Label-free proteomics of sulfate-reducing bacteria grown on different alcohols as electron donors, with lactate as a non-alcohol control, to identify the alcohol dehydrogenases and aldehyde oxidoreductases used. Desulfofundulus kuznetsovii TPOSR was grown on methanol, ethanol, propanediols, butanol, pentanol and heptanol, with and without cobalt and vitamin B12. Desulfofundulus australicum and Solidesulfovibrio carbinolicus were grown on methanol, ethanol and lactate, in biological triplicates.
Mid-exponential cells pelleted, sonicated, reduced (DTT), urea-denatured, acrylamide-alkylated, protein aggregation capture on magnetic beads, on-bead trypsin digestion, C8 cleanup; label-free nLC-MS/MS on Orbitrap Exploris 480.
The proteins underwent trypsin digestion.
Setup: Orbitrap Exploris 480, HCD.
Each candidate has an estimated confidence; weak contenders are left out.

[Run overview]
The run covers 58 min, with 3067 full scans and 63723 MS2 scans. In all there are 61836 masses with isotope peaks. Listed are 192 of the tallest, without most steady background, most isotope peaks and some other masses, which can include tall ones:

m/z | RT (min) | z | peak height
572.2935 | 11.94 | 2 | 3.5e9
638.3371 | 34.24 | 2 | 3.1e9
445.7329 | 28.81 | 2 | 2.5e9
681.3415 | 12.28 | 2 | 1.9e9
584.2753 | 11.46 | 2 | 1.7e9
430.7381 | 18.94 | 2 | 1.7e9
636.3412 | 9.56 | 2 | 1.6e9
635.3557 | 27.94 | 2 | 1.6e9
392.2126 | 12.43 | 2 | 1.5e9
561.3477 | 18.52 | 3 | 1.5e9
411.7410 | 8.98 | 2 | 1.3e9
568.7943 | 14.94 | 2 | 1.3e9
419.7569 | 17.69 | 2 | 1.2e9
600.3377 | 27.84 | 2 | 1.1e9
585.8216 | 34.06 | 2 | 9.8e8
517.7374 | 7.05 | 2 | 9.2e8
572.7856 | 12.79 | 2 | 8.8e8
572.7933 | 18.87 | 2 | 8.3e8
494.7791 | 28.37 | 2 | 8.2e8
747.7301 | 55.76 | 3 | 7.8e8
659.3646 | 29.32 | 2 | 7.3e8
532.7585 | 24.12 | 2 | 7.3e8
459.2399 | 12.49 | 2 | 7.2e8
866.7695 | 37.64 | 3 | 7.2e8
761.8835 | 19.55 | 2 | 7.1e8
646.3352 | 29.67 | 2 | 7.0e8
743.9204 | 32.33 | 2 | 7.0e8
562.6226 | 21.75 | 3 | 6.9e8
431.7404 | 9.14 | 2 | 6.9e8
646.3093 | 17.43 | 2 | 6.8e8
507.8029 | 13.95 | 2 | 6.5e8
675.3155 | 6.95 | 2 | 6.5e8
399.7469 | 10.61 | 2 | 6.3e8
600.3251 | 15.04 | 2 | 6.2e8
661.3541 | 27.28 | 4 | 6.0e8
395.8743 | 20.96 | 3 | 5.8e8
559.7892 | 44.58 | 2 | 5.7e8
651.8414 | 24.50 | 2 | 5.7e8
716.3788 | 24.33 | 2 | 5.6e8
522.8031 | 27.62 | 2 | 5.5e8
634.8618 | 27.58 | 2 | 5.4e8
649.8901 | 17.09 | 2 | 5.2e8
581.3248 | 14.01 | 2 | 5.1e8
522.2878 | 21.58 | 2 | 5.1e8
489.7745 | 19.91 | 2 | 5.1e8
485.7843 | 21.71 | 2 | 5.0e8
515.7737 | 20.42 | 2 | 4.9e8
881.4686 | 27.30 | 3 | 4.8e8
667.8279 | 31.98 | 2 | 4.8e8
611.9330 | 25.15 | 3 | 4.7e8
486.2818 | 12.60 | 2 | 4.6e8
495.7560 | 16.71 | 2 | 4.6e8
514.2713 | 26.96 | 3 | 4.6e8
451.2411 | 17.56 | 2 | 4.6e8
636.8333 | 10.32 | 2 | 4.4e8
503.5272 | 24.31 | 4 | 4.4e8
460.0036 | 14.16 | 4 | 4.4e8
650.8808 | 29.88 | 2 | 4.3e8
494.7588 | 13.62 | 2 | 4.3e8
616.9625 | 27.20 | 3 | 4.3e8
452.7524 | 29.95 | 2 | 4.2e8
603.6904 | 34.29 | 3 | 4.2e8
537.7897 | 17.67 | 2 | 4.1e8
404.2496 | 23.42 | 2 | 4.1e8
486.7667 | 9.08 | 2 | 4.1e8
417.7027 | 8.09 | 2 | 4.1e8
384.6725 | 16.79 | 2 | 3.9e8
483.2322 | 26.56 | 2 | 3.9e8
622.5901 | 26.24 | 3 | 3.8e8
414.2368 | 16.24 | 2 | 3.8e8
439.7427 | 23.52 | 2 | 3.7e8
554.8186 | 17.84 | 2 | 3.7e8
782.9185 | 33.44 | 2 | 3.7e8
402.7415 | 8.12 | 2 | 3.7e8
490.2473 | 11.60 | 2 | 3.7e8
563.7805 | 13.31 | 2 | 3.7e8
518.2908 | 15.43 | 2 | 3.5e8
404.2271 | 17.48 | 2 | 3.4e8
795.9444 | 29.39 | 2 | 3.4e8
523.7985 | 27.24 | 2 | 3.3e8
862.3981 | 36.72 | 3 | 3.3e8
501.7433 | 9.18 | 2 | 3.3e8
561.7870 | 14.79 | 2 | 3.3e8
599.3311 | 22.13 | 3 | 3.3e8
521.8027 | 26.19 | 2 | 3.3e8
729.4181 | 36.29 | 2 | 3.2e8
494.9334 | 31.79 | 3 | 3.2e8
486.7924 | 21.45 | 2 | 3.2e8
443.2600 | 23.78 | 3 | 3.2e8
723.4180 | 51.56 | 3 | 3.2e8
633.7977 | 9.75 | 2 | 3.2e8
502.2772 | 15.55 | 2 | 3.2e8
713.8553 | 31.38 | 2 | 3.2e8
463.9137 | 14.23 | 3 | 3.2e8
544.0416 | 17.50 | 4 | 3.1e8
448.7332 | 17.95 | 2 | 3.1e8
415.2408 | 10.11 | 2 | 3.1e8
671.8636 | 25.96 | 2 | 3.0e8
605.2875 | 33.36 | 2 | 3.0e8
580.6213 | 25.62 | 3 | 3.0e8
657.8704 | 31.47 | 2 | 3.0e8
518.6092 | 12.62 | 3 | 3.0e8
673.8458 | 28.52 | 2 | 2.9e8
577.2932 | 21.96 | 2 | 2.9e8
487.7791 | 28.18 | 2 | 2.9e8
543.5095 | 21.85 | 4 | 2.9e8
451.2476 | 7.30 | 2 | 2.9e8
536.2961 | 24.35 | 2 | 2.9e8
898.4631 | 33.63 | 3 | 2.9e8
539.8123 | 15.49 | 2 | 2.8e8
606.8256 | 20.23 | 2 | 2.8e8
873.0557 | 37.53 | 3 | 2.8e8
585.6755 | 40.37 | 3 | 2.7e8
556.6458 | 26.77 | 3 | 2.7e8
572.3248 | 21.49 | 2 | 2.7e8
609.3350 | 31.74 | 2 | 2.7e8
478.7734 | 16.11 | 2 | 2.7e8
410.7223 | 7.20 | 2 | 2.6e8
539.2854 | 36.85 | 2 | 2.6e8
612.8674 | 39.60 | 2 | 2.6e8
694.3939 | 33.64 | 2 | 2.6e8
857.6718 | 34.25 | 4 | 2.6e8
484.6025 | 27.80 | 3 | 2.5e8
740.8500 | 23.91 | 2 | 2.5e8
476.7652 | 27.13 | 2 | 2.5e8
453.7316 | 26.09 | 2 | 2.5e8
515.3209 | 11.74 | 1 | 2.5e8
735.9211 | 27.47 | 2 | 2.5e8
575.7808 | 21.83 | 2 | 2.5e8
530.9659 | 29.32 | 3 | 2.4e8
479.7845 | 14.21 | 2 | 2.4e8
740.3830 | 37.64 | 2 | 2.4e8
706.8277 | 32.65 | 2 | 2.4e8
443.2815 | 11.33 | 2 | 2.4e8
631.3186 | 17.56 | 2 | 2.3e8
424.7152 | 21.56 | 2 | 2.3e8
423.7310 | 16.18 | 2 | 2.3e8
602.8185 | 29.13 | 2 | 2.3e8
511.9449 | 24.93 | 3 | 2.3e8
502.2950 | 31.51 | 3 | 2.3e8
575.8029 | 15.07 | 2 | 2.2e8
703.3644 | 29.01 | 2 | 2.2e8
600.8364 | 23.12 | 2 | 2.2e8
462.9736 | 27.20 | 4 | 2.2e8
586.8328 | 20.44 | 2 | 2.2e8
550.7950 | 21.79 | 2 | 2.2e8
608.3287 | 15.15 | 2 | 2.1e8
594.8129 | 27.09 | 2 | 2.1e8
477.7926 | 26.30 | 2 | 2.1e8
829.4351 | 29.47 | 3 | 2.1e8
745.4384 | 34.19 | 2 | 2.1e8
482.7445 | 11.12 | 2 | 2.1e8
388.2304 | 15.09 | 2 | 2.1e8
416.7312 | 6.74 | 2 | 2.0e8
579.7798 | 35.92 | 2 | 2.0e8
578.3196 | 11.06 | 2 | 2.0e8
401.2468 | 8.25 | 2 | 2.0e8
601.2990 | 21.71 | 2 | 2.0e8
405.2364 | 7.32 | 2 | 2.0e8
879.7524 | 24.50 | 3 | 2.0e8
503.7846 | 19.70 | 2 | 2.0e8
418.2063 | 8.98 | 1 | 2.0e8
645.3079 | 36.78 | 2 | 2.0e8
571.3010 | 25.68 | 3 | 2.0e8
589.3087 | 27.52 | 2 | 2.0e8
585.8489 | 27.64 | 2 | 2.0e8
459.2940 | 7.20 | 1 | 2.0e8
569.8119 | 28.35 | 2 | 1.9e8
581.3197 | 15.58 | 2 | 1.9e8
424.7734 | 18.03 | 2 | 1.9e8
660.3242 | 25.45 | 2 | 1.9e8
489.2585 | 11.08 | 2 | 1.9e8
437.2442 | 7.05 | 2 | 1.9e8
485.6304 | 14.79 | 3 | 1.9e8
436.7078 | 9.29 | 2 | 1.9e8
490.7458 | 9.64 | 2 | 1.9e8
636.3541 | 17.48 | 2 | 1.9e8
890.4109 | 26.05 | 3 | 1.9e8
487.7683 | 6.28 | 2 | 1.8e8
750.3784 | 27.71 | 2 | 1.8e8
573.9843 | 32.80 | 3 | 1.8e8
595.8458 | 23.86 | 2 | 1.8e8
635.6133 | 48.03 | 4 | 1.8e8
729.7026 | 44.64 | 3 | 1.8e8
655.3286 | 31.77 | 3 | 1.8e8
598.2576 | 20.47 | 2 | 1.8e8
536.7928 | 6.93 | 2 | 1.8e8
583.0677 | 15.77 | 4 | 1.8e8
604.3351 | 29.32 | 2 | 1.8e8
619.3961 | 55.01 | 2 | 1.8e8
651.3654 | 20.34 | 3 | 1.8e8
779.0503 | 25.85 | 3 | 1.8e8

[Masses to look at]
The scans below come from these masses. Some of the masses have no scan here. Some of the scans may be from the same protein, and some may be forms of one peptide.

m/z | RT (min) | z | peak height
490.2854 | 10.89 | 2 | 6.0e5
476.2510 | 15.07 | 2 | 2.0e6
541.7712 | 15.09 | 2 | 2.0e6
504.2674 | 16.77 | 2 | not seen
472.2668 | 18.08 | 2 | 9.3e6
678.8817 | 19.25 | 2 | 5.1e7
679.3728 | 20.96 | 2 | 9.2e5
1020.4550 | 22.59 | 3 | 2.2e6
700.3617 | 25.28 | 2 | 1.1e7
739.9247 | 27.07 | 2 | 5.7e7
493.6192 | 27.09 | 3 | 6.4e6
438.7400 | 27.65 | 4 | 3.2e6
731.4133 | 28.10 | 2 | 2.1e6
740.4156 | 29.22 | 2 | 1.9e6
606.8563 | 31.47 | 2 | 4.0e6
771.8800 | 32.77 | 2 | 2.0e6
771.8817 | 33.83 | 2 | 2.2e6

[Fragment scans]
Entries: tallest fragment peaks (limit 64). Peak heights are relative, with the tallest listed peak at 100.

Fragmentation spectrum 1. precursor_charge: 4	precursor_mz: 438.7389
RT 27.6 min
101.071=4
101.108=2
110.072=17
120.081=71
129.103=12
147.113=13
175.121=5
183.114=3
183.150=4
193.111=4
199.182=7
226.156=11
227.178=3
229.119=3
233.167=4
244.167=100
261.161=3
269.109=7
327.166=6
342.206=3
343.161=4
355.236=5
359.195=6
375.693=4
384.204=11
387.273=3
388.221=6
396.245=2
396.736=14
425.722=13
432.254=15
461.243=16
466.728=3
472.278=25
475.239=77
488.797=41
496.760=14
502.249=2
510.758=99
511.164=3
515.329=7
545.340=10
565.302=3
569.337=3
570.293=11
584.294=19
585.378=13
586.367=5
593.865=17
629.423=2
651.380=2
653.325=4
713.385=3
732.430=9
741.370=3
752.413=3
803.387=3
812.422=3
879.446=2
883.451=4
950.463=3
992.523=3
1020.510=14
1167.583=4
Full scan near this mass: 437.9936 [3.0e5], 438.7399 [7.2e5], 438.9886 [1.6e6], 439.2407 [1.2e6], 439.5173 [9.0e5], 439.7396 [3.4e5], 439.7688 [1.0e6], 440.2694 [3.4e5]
Annotated peaks:
y1	147.11
y2	244.17
y3	359.20
y4	472.28
y6	732.43
b2	269.11
b5	653.33
b5²⁺	327.17
b6²⁺	375.69
b8²⁺	475.24
b9	1020.51
b9²⁺	510.76
b10	1167.58
b10²⁺	584.29
y1-H2O	129.10
y2-H2O	226.16
b8-NH3²⁺	466.73
b9-NH3²⁺	502.25
int(II-CO)	199.18
int(II)	227.18
int(ID)	229.12
int(FI-CO)	233.17
int(FI)	261.16
int(IID)	342.21
Q immonium	101.07
K immonium	101.11
H immonium	110.07
F immonium	120.08
Peptide: HMDRLPQAAFIIDPK (prob. 0.99)

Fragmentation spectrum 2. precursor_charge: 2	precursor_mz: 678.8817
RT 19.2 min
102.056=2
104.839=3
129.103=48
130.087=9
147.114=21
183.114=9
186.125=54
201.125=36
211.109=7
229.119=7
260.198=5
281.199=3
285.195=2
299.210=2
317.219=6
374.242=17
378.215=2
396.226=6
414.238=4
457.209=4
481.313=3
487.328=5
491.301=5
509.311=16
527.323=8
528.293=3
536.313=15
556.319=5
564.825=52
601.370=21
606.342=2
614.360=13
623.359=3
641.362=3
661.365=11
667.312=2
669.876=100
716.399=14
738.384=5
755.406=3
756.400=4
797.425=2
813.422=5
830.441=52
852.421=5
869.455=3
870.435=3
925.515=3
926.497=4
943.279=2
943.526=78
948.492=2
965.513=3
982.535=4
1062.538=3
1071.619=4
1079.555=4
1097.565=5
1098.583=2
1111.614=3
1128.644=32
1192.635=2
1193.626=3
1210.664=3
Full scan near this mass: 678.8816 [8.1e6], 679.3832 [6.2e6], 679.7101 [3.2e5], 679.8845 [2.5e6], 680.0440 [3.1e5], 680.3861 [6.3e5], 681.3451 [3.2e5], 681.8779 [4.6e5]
Annotated peaks:
y1	147.11
y2	260.20
y3	317.22
y4	374.24
y5	487.33
y6	601.37
y7	716.40
y8	830.44
y9	943.53
y10	1071.62
y10²⁺	536.31
y11	1128.64
y11²⁺	564.83
y12²⁺	614.36
b2	229.12
b4	414.24
b5	527.32
b6	641.36
b7	756.40
b8	870.44
b11	1097.57
y1-H2O	129.10
y1-NH3	130.09
y3-H2O	299.21
y8-NH3	813.42
y9-H2O	925.52
y9-NH3	926.50
y11-NH3	1111.61
y11-NH3²⁺	556.32
b2-H2O	211.11
b4-H2O	396.23
b5-H2O	509.31
b6-H2O	623.36
b7-H2O	738.38
b8-H2O	852.42
b9-H2O	965.51
b11-H2O	1079.56
b12-H2O	1192.64
b12-NH3	1193.63
a1	102.06
a2	201.13
p-H2O²⁺	669.88
int(GK)	186.13
int(VGK)	285.20
int(LNDN)	457.21
Peptide: EVGKLNDNLGGIK (prob. 0.99)

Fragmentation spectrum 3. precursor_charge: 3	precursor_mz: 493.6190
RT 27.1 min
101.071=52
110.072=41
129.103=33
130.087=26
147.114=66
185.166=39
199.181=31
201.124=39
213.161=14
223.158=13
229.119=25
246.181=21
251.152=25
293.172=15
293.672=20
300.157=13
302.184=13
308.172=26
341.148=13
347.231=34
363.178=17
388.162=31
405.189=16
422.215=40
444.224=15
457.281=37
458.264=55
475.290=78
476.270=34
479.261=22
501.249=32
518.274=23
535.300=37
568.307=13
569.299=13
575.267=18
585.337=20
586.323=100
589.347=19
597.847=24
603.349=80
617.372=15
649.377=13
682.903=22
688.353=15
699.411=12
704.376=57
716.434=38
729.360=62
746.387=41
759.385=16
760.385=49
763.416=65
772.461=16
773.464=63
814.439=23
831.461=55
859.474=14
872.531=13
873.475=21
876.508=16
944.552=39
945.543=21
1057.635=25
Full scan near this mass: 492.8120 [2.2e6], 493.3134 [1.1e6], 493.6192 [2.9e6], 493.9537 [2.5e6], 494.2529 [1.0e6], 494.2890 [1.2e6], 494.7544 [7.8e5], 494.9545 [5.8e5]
Annotated peaks:
y1	147.11
y2	246.18
y3	347.23
y4	475.29
y5	603.35
y6	716.43
y7	831.46
y8	944.55
y9	1057.64
y10²⁺	597.85
y12²⁺	682.90
b4	422.22
b5	535.30
b7	763.42
b8	876.51
y1-H2O	129.10
y1-NH3	130.09
y4-H2O	457.28
y4-NH3	458.26
y5-H2O	585.34
y5-NH3	586.32
y5-H2O²⁺	293.17
y6-NH3	699.41
y7-NH3	814.44
b4-NH3	405.19
b5-NH3	518.27
b7-NH3	746.39
b8-NH3	859.47
int(TV)	201.12
int(IH-CO)	223.16
int(IH)	251.15
int(GIH)	308.17
int(HIID)	479.26
Q immonium	101.07
H immonium	110.07
Peptide: NGIHIIDLQQTVK (prob. 0.99)
Probable second peptide in the scan: DLALMPDGR [z=2] - b2 229.12, b3 300.16, y4 444.22, y5 575.27, y6 688.35, y7 759.39

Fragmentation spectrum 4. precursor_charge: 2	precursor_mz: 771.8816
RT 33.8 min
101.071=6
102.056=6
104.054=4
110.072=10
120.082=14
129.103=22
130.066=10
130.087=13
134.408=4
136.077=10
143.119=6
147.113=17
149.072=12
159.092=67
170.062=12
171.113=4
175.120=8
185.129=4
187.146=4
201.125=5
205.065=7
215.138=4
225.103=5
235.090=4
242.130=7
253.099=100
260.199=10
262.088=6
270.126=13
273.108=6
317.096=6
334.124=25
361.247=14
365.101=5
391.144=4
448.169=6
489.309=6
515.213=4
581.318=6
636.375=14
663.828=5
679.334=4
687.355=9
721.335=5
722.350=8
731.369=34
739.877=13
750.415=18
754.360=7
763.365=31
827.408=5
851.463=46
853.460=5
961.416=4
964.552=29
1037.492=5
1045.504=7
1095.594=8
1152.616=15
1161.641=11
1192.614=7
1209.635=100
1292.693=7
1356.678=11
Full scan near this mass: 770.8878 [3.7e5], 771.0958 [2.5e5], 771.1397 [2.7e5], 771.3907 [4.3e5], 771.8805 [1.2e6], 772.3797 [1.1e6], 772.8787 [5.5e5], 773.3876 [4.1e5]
Annotated peaks:
y1	147.11
y2	260.20
y3	361.25
y4	489.31
y5	636.38
y6	750.42
y7	851.46
y8	964.55
y9	1095.59
y10	1152.62
y11	1209.64
y12	1356.68
b2	334.12
b3	391.14
b4	448.17
y1-H2O	129.10
y1-NH3	130.09
y11-NH3	1192.61
b2-CH4SO	270.13
b5-CH4SO	515.21
p-CH4SO²⁺	739.88
p-NH3²⁺	763.37
int(LT-CO)	187.15
int(M(ox)G)	205.07
int(LT)	215.14
int(M(ox)GG)	262.09
Q immonium	101.07
M immonium	104.05
F immonium	120.08
W immonium	159.09
Peptide: WM(ox)GGMLTNFQTIK (prob. 0.99)

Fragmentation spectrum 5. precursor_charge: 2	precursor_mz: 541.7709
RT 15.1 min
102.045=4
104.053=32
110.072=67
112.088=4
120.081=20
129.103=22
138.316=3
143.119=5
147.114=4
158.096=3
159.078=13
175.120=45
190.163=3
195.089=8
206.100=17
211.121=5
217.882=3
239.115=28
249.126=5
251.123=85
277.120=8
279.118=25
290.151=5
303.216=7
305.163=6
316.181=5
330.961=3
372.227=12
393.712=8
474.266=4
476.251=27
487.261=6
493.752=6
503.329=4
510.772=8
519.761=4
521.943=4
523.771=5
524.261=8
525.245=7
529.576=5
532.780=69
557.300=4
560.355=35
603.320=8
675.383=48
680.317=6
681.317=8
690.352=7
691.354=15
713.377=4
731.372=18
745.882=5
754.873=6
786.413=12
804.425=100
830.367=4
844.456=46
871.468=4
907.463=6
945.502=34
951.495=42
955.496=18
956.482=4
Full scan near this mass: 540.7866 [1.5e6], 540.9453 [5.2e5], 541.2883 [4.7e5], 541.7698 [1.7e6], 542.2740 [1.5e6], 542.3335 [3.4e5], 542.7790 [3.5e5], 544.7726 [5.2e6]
Annotated peaks:
y1	175.12
y2	303.22
y4	503.33
y5	560.36
y6	675.38
y7	804.43
y8	951.50
y8²⁺	476.25
b2	279.12
y1-NH3	158.10
y7-H2O	786.41
y7-H2O²⁺	393.71
a2	251.12
int(FE-CO)	249.13
int(FE)	277.12
M immonium	104.05
R-NH3 immonium	112.09
F immonium	120.08
Peptide: MFEDGSIKR (prob. 0.99)

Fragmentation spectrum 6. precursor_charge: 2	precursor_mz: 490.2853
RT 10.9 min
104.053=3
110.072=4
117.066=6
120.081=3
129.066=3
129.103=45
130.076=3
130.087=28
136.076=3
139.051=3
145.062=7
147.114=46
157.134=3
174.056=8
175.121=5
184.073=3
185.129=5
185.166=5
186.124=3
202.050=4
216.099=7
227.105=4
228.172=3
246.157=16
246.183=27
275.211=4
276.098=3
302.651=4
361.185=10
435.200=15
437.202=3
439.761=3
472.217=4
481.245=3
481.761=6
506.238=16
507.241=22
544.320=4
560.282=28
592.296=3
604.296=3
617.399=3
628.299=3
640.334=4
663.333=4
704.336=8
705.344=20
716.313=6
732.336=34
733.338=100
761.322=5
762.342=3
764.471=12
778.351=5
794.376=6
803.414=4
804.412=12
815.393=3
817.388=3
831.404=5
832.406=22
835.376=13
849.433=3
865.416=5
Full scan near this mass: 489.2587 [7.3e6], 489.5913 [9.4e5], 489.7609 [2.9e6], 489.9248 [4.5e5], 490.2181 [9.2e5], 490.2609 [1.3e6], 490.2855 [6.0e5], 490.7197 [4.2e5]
Annotated peaks:
y1	147.11
y2	275.21
y5	617.40
y6	764.47
y7²⁺	439.76
b2	216.10
y1-H2O	129.10
y1-NH3	130.09
F immonium	120.08
Peptide: TNFQTIKK (prob. 0.98)

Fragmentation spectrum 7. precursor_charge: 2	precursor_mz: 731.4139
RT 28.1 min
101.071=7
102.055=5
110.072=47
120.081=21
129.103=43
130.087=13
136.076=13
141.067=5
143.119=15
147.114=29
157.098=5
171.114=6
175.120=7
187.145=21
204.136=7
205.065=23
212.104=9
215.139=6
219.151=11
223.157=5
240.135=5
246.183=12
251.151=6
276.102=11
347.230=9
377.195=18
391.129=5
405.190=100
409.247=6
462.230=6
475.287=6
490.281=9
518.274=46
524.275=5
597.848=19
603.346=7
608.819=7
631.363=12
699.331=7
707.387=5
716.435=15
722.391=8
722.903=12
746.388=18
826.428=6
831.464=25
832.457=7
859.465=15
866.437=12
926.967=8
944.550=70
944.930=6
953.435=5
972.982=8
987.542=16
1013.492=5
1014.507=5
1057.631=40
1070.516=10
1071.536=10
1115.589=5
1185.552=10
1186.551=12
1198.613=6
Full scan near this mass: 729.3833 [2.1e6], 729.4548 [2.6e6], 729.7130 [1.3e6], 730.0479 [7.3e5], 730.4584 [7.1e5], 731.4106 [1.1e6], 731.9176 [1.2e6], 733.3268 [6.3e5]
Against scan 3, this peptide measures about 17.02 Da lighter. Shared peaks include that scan's y3, y4, y5, y6, y7, y8, y9 and y10²⁺. Moved by the same mass: scan 3's b4 to 405.19, b5 to 518.27, b7 to 746.39.
Annotated peaks:
y1	147.11
y2	246.18
y3	347.23
y4	475.29
y5	603.35
y6	716.44
y7	831.46
y8	944.55
y9	1057.63
y10²⁺	597.85
b4	405.19
b5	518.27
b6	631.36
b7	746.39
b8	859.47
b9	987.54
b10	1115.59
b11²⁺	608.82
y1-H2O	129.10
y1-NH3	130.09
b11-H2O	1198.61
a3	240.14
a4	377.20
a5	490.28
p-NH3²⁺	722.90
int(GI-CO)	143.12
int(GI)	171.11
int(IH-CO)	223.16
int(IH)	251.15
Q immonium	101.07
H immonium	110.07
Peptide: N(-nh3)GIHIIDLQQTVK (prob. 0.70)

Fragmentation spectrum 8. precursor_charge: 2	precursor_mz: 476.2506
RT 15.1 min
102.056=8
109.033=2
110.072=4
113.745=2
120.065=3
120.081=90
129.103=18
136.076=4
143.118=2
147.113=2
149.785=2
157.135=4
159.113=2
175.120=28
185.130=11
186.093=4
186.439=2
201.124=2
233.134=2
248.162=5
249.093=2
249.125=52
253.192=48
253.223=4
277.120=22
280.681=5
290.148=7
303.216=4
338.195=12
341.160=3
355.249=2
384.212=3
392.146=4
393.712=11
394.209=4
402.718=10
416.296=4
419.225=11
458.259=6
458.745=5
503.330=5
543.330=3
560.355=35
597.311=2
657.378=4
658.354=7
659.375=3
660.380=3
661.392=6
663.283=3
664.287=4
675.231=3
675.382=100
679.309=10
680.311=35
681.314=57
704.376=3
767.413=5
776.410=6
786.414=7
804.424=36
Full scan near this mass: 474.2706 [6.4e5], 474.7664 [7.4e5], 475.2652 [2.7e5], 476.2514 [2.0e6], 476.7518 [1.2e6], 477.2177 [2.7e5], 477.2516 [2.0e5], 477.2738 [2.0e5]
Compared with scan 5, this peptide measures about 131.04 Da lighter. The two peak together, so the shorter may have broken off the longer in the ion source. Recurring here: scan 5's y1, y2, y4, y5, y6 and y7.
Annotated peaks:
y1	175.12
y2	303.22
y3	416.30
y4	503.33
y5	560.36
y5²⁺	280.68
y6	675.38
y6²⁺	338.20
y7	804.42
y7²⁺	402.72
b2	277.12
b3	392.15
y5-NH3	543.33
y6-H2O	657.38
y6-NH3	658.35
y7-H2O	786.41
y7-H2O²⁺	393.71
a2	249.13
int(SI)	201.12
E immonium	102.06
F immonium	120.08
Peptide: FEDGSIKR (prob. 0.99)

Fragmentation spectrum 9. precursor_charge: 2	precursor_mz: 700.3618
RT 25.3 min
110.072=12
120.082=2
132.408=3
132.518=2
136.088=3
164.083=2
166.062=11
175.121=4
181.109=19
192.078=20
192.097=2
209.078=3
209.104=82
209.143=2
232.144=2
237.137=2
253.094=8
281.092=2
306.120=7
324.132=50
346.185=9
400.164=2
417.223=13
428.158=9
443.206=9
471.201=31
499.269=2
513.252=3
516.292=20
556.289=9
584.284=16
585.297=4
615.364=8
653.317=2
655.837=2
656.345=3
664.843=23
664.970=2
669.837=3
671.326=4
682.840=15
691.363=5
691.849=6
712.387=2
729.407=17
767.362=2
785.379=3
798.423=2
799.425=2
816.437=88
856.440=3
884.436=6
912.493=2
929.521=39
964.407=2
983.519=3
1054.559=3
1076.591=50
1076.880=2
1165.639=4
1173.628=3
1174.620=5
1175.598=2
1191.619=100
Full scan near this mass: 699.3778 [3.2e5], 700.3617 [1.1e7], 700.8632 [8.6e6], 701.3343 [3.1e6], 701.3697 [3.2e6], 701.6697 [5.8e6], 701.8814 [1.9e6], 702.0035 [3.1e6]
Annotated peaks:
y1	175.12
y2	232.14
y4	346.19
y5	417.22
y6	516.29
y7	615.36
y8	729.41
y9	816.44
y10	929.52
y11	1076.59
y12	1191.62
y13²⁺	664.84
b2	209.10
b3	324.13
b4	471.20
b5	584.28
b8	884.44
b11²⁺	556.29
y6-NH3	499.27
y9-H2O	798.42
y10-NH3	912.49
y13-H2O²⁺	655.84
b3-H2O	306.12
a2	181.11
a4	443.21
a8	856.44
p-H2O²⁺	691.36
p-NH3²⁺	691.85
int(HD)	253.09
int(HDF)	400.16
int(HDFI)	513.25
H immonium	110.07
F immonium	120.08
y13-H2O²⁺+i	656.35
Peptide: AHDFISNVVAGGGR (prob. 0.99)

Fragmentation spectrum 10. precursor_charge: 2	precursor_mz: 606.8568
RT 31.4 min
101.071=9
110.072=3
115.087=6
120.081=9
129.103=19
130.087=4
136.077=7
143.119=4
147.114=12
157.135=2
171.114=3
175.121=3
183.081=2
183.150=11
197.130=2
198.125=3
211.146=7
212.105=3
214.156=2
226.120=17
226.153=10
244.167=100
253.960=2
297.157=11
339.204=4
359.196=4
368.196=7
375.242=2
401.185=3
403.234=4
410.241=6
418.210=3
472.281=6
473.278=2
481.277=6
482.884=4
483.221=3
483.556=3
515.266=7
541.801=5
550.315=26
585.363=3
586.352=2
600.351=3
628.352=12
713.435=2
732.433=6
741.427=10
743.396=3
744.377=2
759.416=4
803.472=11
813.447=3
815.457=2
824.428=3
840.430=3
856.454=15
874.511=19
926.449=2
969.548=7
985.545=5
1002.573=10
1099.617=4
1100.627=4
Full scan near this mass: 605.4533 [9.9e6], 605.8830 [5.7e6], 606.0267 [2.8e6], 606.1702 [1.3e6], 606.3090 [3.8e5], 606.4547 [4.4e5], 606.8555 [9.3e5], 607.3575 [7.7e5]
Against scan 1, this peptide measures about 539.23 Da lighter. The peaks in common include that scan's y1, y2, y3, y4 and y6. Moved by the same mass: that scan's b9 to 481.28 (b5 here), b10 to 628.35 (b6 here).
Annotated peaks:
y1	147.11
y2	244.17
y3	359.20
y4	472.28
y5	585.36
y6	732.43
y7	803.47
y8	874.51
y9	1002.57
y10	1099.62
y10²⁺	550.32
b2	211.15
b3	339.20
b4	410.24
b5	481.28
b6	628.35
b7	741.43
b9	969.55
y1-H2O	129.10
y1-NH3	130.09
y9-NH3	985.55
y10-NH3²⁺	541.80
a2	183.15
a6	600.35
a7	713.44
int(PQ-CO)	198.13
int(PQ)	226.12
int(PQA)	297.16
int(PQAA)	368.20
int(AAFI)	403.23
int(QAAF)	418.21
int(PQAAF)	515.27
Q immonium	101.07
F immonium	120.08
y10+i	1100.63
Peptide: LPQAAFIIDPK (prob. 0.99)

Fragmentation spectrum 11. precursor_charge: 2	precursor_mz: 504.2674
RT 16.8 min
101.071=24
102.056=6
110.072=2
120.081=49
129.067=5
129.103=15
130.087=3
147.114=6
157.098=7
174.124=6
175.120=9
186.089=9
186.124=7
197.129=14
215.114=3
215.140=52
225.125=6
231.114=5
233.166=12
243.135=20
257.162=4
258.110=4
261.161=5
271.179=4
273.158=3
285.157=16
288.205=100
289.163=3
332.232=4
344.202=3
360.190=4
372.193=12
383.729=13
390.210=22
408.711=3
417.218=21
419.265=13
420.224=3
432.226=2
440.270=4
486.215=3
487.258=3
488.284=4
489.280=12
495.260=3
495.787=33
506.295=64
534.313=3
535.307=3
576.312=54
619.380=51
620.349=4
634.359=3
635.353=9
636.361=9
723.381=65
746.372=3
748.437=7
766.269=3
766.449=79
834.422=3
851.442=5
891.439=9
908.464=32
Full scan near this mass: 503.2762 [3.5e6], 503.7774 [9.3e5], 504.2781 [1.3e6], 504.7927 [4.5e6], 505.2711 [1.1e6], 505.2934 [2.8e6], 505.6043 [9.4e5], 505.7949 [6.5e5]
Annotated peaks:
y1	175.12
y2	289.16
y3	390.21
y4	489.28
y5	576.31
y6	723.38
y7	851.44
y8	908.46
b2	157.10
b3	285.16
b4	432.23
y7-H2O²⁺	417.22
y8-NH3	891.44
a2	129.10
a3	257.16
p-H2O²⁺	495.26
Q immonium	101.07
F immonium	120.08
Peptide: VGQFSVTNR (prob. 0.99)
Probable second peptide in the scan: ELFLSSGKK [z=2] - y1 147.11, b2 243.14, y3 332.23, y4 419.27, y5 506.30, y6 619.38, y7 766.45

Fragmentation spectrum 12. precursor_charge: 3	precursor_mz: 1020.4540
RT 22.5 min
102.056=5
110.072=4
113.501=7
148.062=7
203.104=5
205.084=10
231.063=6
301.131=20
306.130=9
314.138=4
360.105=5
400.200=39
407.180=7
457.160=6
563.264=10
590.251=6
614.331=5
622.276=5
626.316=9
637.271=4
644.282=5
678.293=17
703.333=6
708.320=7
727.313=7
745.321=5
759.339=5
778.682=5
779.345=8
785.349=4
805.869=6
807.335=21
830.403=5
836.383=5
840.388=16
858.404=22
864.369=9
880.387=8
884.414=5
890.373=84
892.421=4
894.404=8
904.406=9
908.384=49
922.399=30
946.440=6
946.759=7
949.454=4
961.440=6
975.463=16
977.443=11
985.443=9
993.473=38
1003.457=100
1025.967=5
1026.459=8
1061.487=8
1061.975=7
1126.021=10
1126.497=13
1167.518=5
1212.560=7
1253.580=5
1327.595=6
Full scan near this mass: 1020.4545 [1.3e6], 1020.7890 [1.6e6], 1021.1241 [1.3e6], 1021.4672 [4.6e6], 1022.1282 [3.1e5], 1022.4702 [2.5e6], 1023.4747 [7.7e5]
Annotated peaks:
y1	148.06
y2	205.08
y3	306.13
y4	407.18
y6	637.27
b2	231.06
b3	360.11
b4	457.16
b15²⁺	805.87
b18²⁺	961.44
b19²⁺	1025.97
b20²⁺	1061.49
b22-H2O²⁺	1167.52
b24-H2O²⁺	1253.58
E immonium	102.06
Peptide: DDEPVADKDEKPEAAPVDEAETATETTGE (prob. 0.90)

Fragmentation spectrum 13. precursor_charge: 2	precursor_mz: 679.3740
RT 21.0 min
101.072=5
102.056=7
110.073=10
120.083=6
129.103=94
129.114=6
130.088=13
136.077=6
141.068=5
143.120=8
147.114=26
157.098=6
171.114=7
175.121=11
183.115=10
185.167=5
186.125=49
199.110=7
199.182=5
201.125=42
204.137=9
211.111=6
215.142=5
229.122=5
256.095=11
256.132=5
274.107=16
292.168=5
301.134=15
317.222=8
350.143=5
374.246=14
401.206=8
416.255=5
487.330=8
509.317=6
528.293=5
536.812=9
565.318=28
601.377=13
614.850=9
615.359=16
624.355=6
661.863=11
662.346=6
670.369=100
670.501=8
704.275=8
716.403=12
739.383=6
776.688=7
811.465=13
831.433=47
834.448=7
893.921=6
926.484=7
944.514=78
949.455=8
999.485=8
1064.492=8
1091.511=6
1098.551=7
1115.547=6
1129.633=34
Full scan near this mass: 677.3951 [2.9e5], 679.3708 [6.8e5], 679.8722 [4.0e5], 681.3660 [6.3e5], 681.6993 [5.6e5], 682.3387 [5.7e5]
Against scan 2, this peptide measures about 0.98 Da heavier. Shared peaks include scan 2's b2, y1, y3, y4, y5, y6 and y7. Shifted by that mass, divided by the ion's charge: that scan's b11 to 1098.55, y8 to 831.43, y9 to 944.51, y10²⁺ to 536.81, y11 to 1129.63.
Annotated peaks:
y1	147.11
y3	317.22
y4	374.25
y5	487.33
y6	601.38
y7	716.40
y8	831.43
y9	944.51
y10²⁺	536.81
y11	1129.63
y11²⁺	565.32
y12²⁺	614.85
b2	229.12
b11	1098.55
y1-H2O	129.10
y1-NH3	130.09
y9-H2O	926.48
y10-NH3²⁺	528.29
b2-H2O	211.11
b5-H2O	509.32
b7-H2O	739.38
a1	102.06
a2	201.13
p-H2O²⁺	670.37
int(LG-CO)	143.12
int(VG)	157.10
int(LG)	171.11
int(GK)	186.13
Peptide: EVGKLN(deam)DNLGGIK (prob. 0.99)

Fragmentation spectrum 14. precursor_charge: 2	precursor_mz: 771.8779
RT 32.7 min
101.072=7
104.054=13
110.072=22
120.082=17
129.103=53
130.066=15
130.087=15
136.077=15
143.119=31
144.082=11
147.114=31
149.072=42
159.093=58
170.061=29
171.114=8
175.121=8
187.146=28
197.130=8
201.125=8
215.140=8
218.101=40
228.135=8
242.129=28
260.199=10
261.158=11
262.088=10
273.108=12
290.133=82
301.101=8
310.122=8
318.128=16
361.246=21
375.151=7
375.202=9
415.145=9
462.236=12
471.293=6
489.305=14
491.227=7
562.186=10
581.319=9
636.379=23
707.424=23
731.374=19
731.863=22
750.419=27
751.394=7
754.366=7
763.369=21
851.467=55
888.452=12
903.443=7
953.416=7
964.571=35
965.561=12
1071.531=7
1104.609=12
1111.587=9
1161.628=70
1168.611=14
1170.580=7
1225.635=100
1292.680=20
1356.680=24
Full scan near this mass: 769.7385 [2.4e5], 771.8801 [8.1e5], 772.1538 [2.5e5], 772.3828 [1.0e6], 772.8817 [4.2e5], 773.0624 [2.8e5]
The same precursor as scan 4. A modification may sit on another residue here, which would move the fragments between the two sites. Shared peaks include scan 4's y1, y2, y3, y4, y5, y6, y7 and y12.
Annotated peaks:
y1	147.11
y2	260.20
y3	361.25
y4	489.31
y5	636.38
y6	750.42
y7	851.47
y9	1111.59
y10	1168.61
y11	1225.64
y12	1356.68
b2	318.13
b3	375.15
y1-H2O	129.10
y1-NH3	130.09
y4-H2O	471.29
y10-CH4SO	1104.61
y11-CH4SO	1161.63
y12-CH4SO	1292.68
a2	290.13
p-NH3²⁺	763.37
int(LT-CO)	187.15
int(LT-H2O)	197.13
int(LT)	215.14
int(GGM(ox))	262.09
int(TNFQ)	491.23
Q immonium	101.07
M immonium	104.05
F immonium	120.08
W immonium	159.09
Peptide: WMGGM(ox)LTNFQTIK (prob. 0.99)

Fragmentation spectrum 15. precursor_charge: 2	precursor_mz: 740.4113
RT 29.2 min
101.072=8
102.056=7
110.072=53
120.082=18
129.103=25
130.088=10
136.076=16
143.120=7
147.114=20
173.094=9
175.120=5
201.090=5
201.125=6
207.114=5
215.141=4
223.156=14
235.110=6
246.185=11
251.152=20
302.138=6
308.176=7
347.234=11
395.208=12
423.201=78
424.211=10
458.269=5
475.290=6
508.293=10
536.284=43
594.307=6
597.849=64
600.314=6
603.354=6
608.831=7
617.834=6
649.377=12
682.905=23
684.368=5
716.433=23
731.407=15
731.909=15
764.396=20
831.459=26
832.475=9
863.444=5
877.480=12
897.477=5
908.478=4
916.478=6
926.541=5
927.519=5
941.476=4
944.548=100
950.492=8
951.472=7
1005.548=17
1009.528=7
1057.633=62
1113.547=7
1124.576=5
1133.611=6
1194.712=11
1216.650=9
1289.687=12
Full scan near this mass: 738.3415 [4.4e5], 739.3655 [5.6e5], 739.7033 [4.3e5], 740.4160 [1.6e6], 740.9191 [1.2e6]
Against scan 3, this peptide measures about 0.97 Da heavier. Shared peaks include that scan's y4, y5, y6, y7, y8, y9, y10²⁺ and y12²⁺. Shifted by that mass: scan 3's b5 to 536.28, b7 to 764.40, b8 to 877.48.
Annotated peaks:
y1	147.11
y2	246.19
y3	347.23
y4	475.29
y5	603.35
y6	716.43
y7	831.46
y8	944.55
y9	1057.63
y10	1194.71
y10²⁺	597.85
y12²⁺	682.91
b4	423.20
b5	536.28
b6	649.38
b7	764.40
b8	877.48
b9	1005.55
b10	1133.61
b11²⁺	617.83
y1-H2O	129.10
y1-NH3	130.09
y4-NH3	458.27
y8-H2O	926.54
y8-NH3	927.52
b11-H2O	1216.65
b11-H2O²⁺	608.83
a4	395.21
a5	508.29
p-H2O²⁺	731.41
p-NH3²⁺	731.91
int(TV)	201.13
int(IH-CO)	223.16
int(IH)	251.15
int(GIH)	308.18
Q immonium	101.07
H immonium	110.07
Peptide: N(deam)GIHIIDLQQTVK (prob. 0.90)

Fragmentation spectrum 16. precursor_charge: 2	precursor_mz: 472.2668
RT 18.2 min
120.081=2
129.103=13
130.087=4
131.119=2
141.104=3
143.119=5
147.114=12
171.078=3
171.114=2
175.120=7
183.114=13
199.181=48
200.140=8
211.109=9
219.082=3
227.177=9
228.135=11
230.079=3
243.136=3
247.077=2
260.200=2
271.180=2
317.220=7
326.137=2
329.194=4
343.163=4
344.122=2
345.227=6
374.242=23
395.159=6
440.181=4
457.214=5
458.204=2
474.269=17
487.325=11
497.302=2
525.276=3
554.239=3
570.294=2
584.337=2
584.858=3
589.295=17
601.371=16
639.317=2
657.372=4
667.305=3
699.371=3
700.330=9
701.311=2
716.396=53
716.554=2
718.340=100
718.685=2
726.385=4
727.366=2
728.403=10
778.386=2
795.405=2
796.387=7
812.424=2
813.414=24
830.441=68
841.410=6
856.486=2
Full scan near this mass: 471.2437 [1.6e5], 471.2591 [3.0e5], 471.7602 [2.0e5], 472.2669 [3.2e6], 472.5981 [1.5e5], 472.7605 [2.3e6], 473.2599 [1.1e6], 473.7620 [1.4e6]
Compared with scan 2, the neutral mass is about 413.23 Da lighter. Shared peaks include scan 2's y1, y2, y3, y4, y5, y6, y7 and y8. Moved by the same mass: scan 2's b6 to 228.14 (b2 here), b7 to 343.16 (b3 here).
Annotated peaks:
y1	147.11
y2	260.20
y3	317.22
y4	374.24
y5	487.33
y6	601.37
y7	716.40
y8	830.44
b2	228.14
b3	343.16
b5	570.29
y1-H2O	129.10
y1-NH3	130.09
y6-NH3	584.34
y7-NH3	699.37
y8-H2O	812.42
y8-NH3	813.41
b2-NH3	211.11
b3-NH3	326.14
b4-NH3	440.18
b7-NH3	667.31
a2	200.14
int(LG-CO)	143.12
int(LG)	171.11
int(ND)	230.08
int(NDN)	344.12
Peptide: LNDNLGGIK (prob. 0.99)

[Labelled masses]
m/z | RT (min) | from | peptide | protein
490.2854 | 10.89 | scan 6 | TNFQTIKK | rpsB
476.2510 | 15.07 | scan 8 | FEDGSIKR | rpsB
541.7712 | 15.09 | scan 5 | MFEDGSIKR | rpsB
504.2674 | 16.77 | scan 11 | VGQFSVTNR | rpsB
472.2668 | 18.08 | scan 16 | LNDNLGGIK | rpsB
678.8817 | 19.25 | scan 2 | EVGKLNDNLGGIK | rpsB
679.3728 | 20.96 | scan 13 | EVGKLN(deam)DNLGGIK | rpsB
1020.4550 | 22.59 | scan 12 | DDEPVADKDEKPEAAPVDEAETATETTGE | rpsB
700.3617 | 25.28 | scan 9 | AHDFISNVVAGGGR | rpsB
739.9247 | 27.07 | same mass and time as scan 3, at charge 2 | NGIHIIDLQQTVK | rpsB
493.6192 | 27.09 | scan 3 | NGIHIIDLQQTVK | rpsB
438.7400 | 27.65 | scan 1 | HMDRLPQAAFIIDPK | rpsB
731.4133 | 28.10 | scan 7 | N(-nh3)GIHIIDLQQTVK (uncertain) | rpsB, if the peptide is right
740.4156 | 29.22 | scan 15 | N(deam)GIHIIDLQQTVK | rpsB
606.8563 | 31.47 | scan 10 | LPQAAFIIDPK | rpsB
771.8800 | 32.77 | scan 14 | WMGGM(ox)LTNFQTIK | rpsB
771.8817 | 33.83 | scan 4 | WM(ox)GGMLTNFQTIK | rpsB

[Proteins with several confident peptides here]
- Scans 1, 2, 3, 4, 5, 6, 8, 9, 10, 11, 12, 13, 14, 15 and 16: 12 peptides of Small ribosomal subunit protein uS2 (rpsB, A0A4P6HGZ6, Solidesulfovibrio carbinolicus). These scans cover residues 36-48, 53-66, 87-109, 120-128, 140-167 and 230-258 of its 258 residues. Scan 7 may belong here too.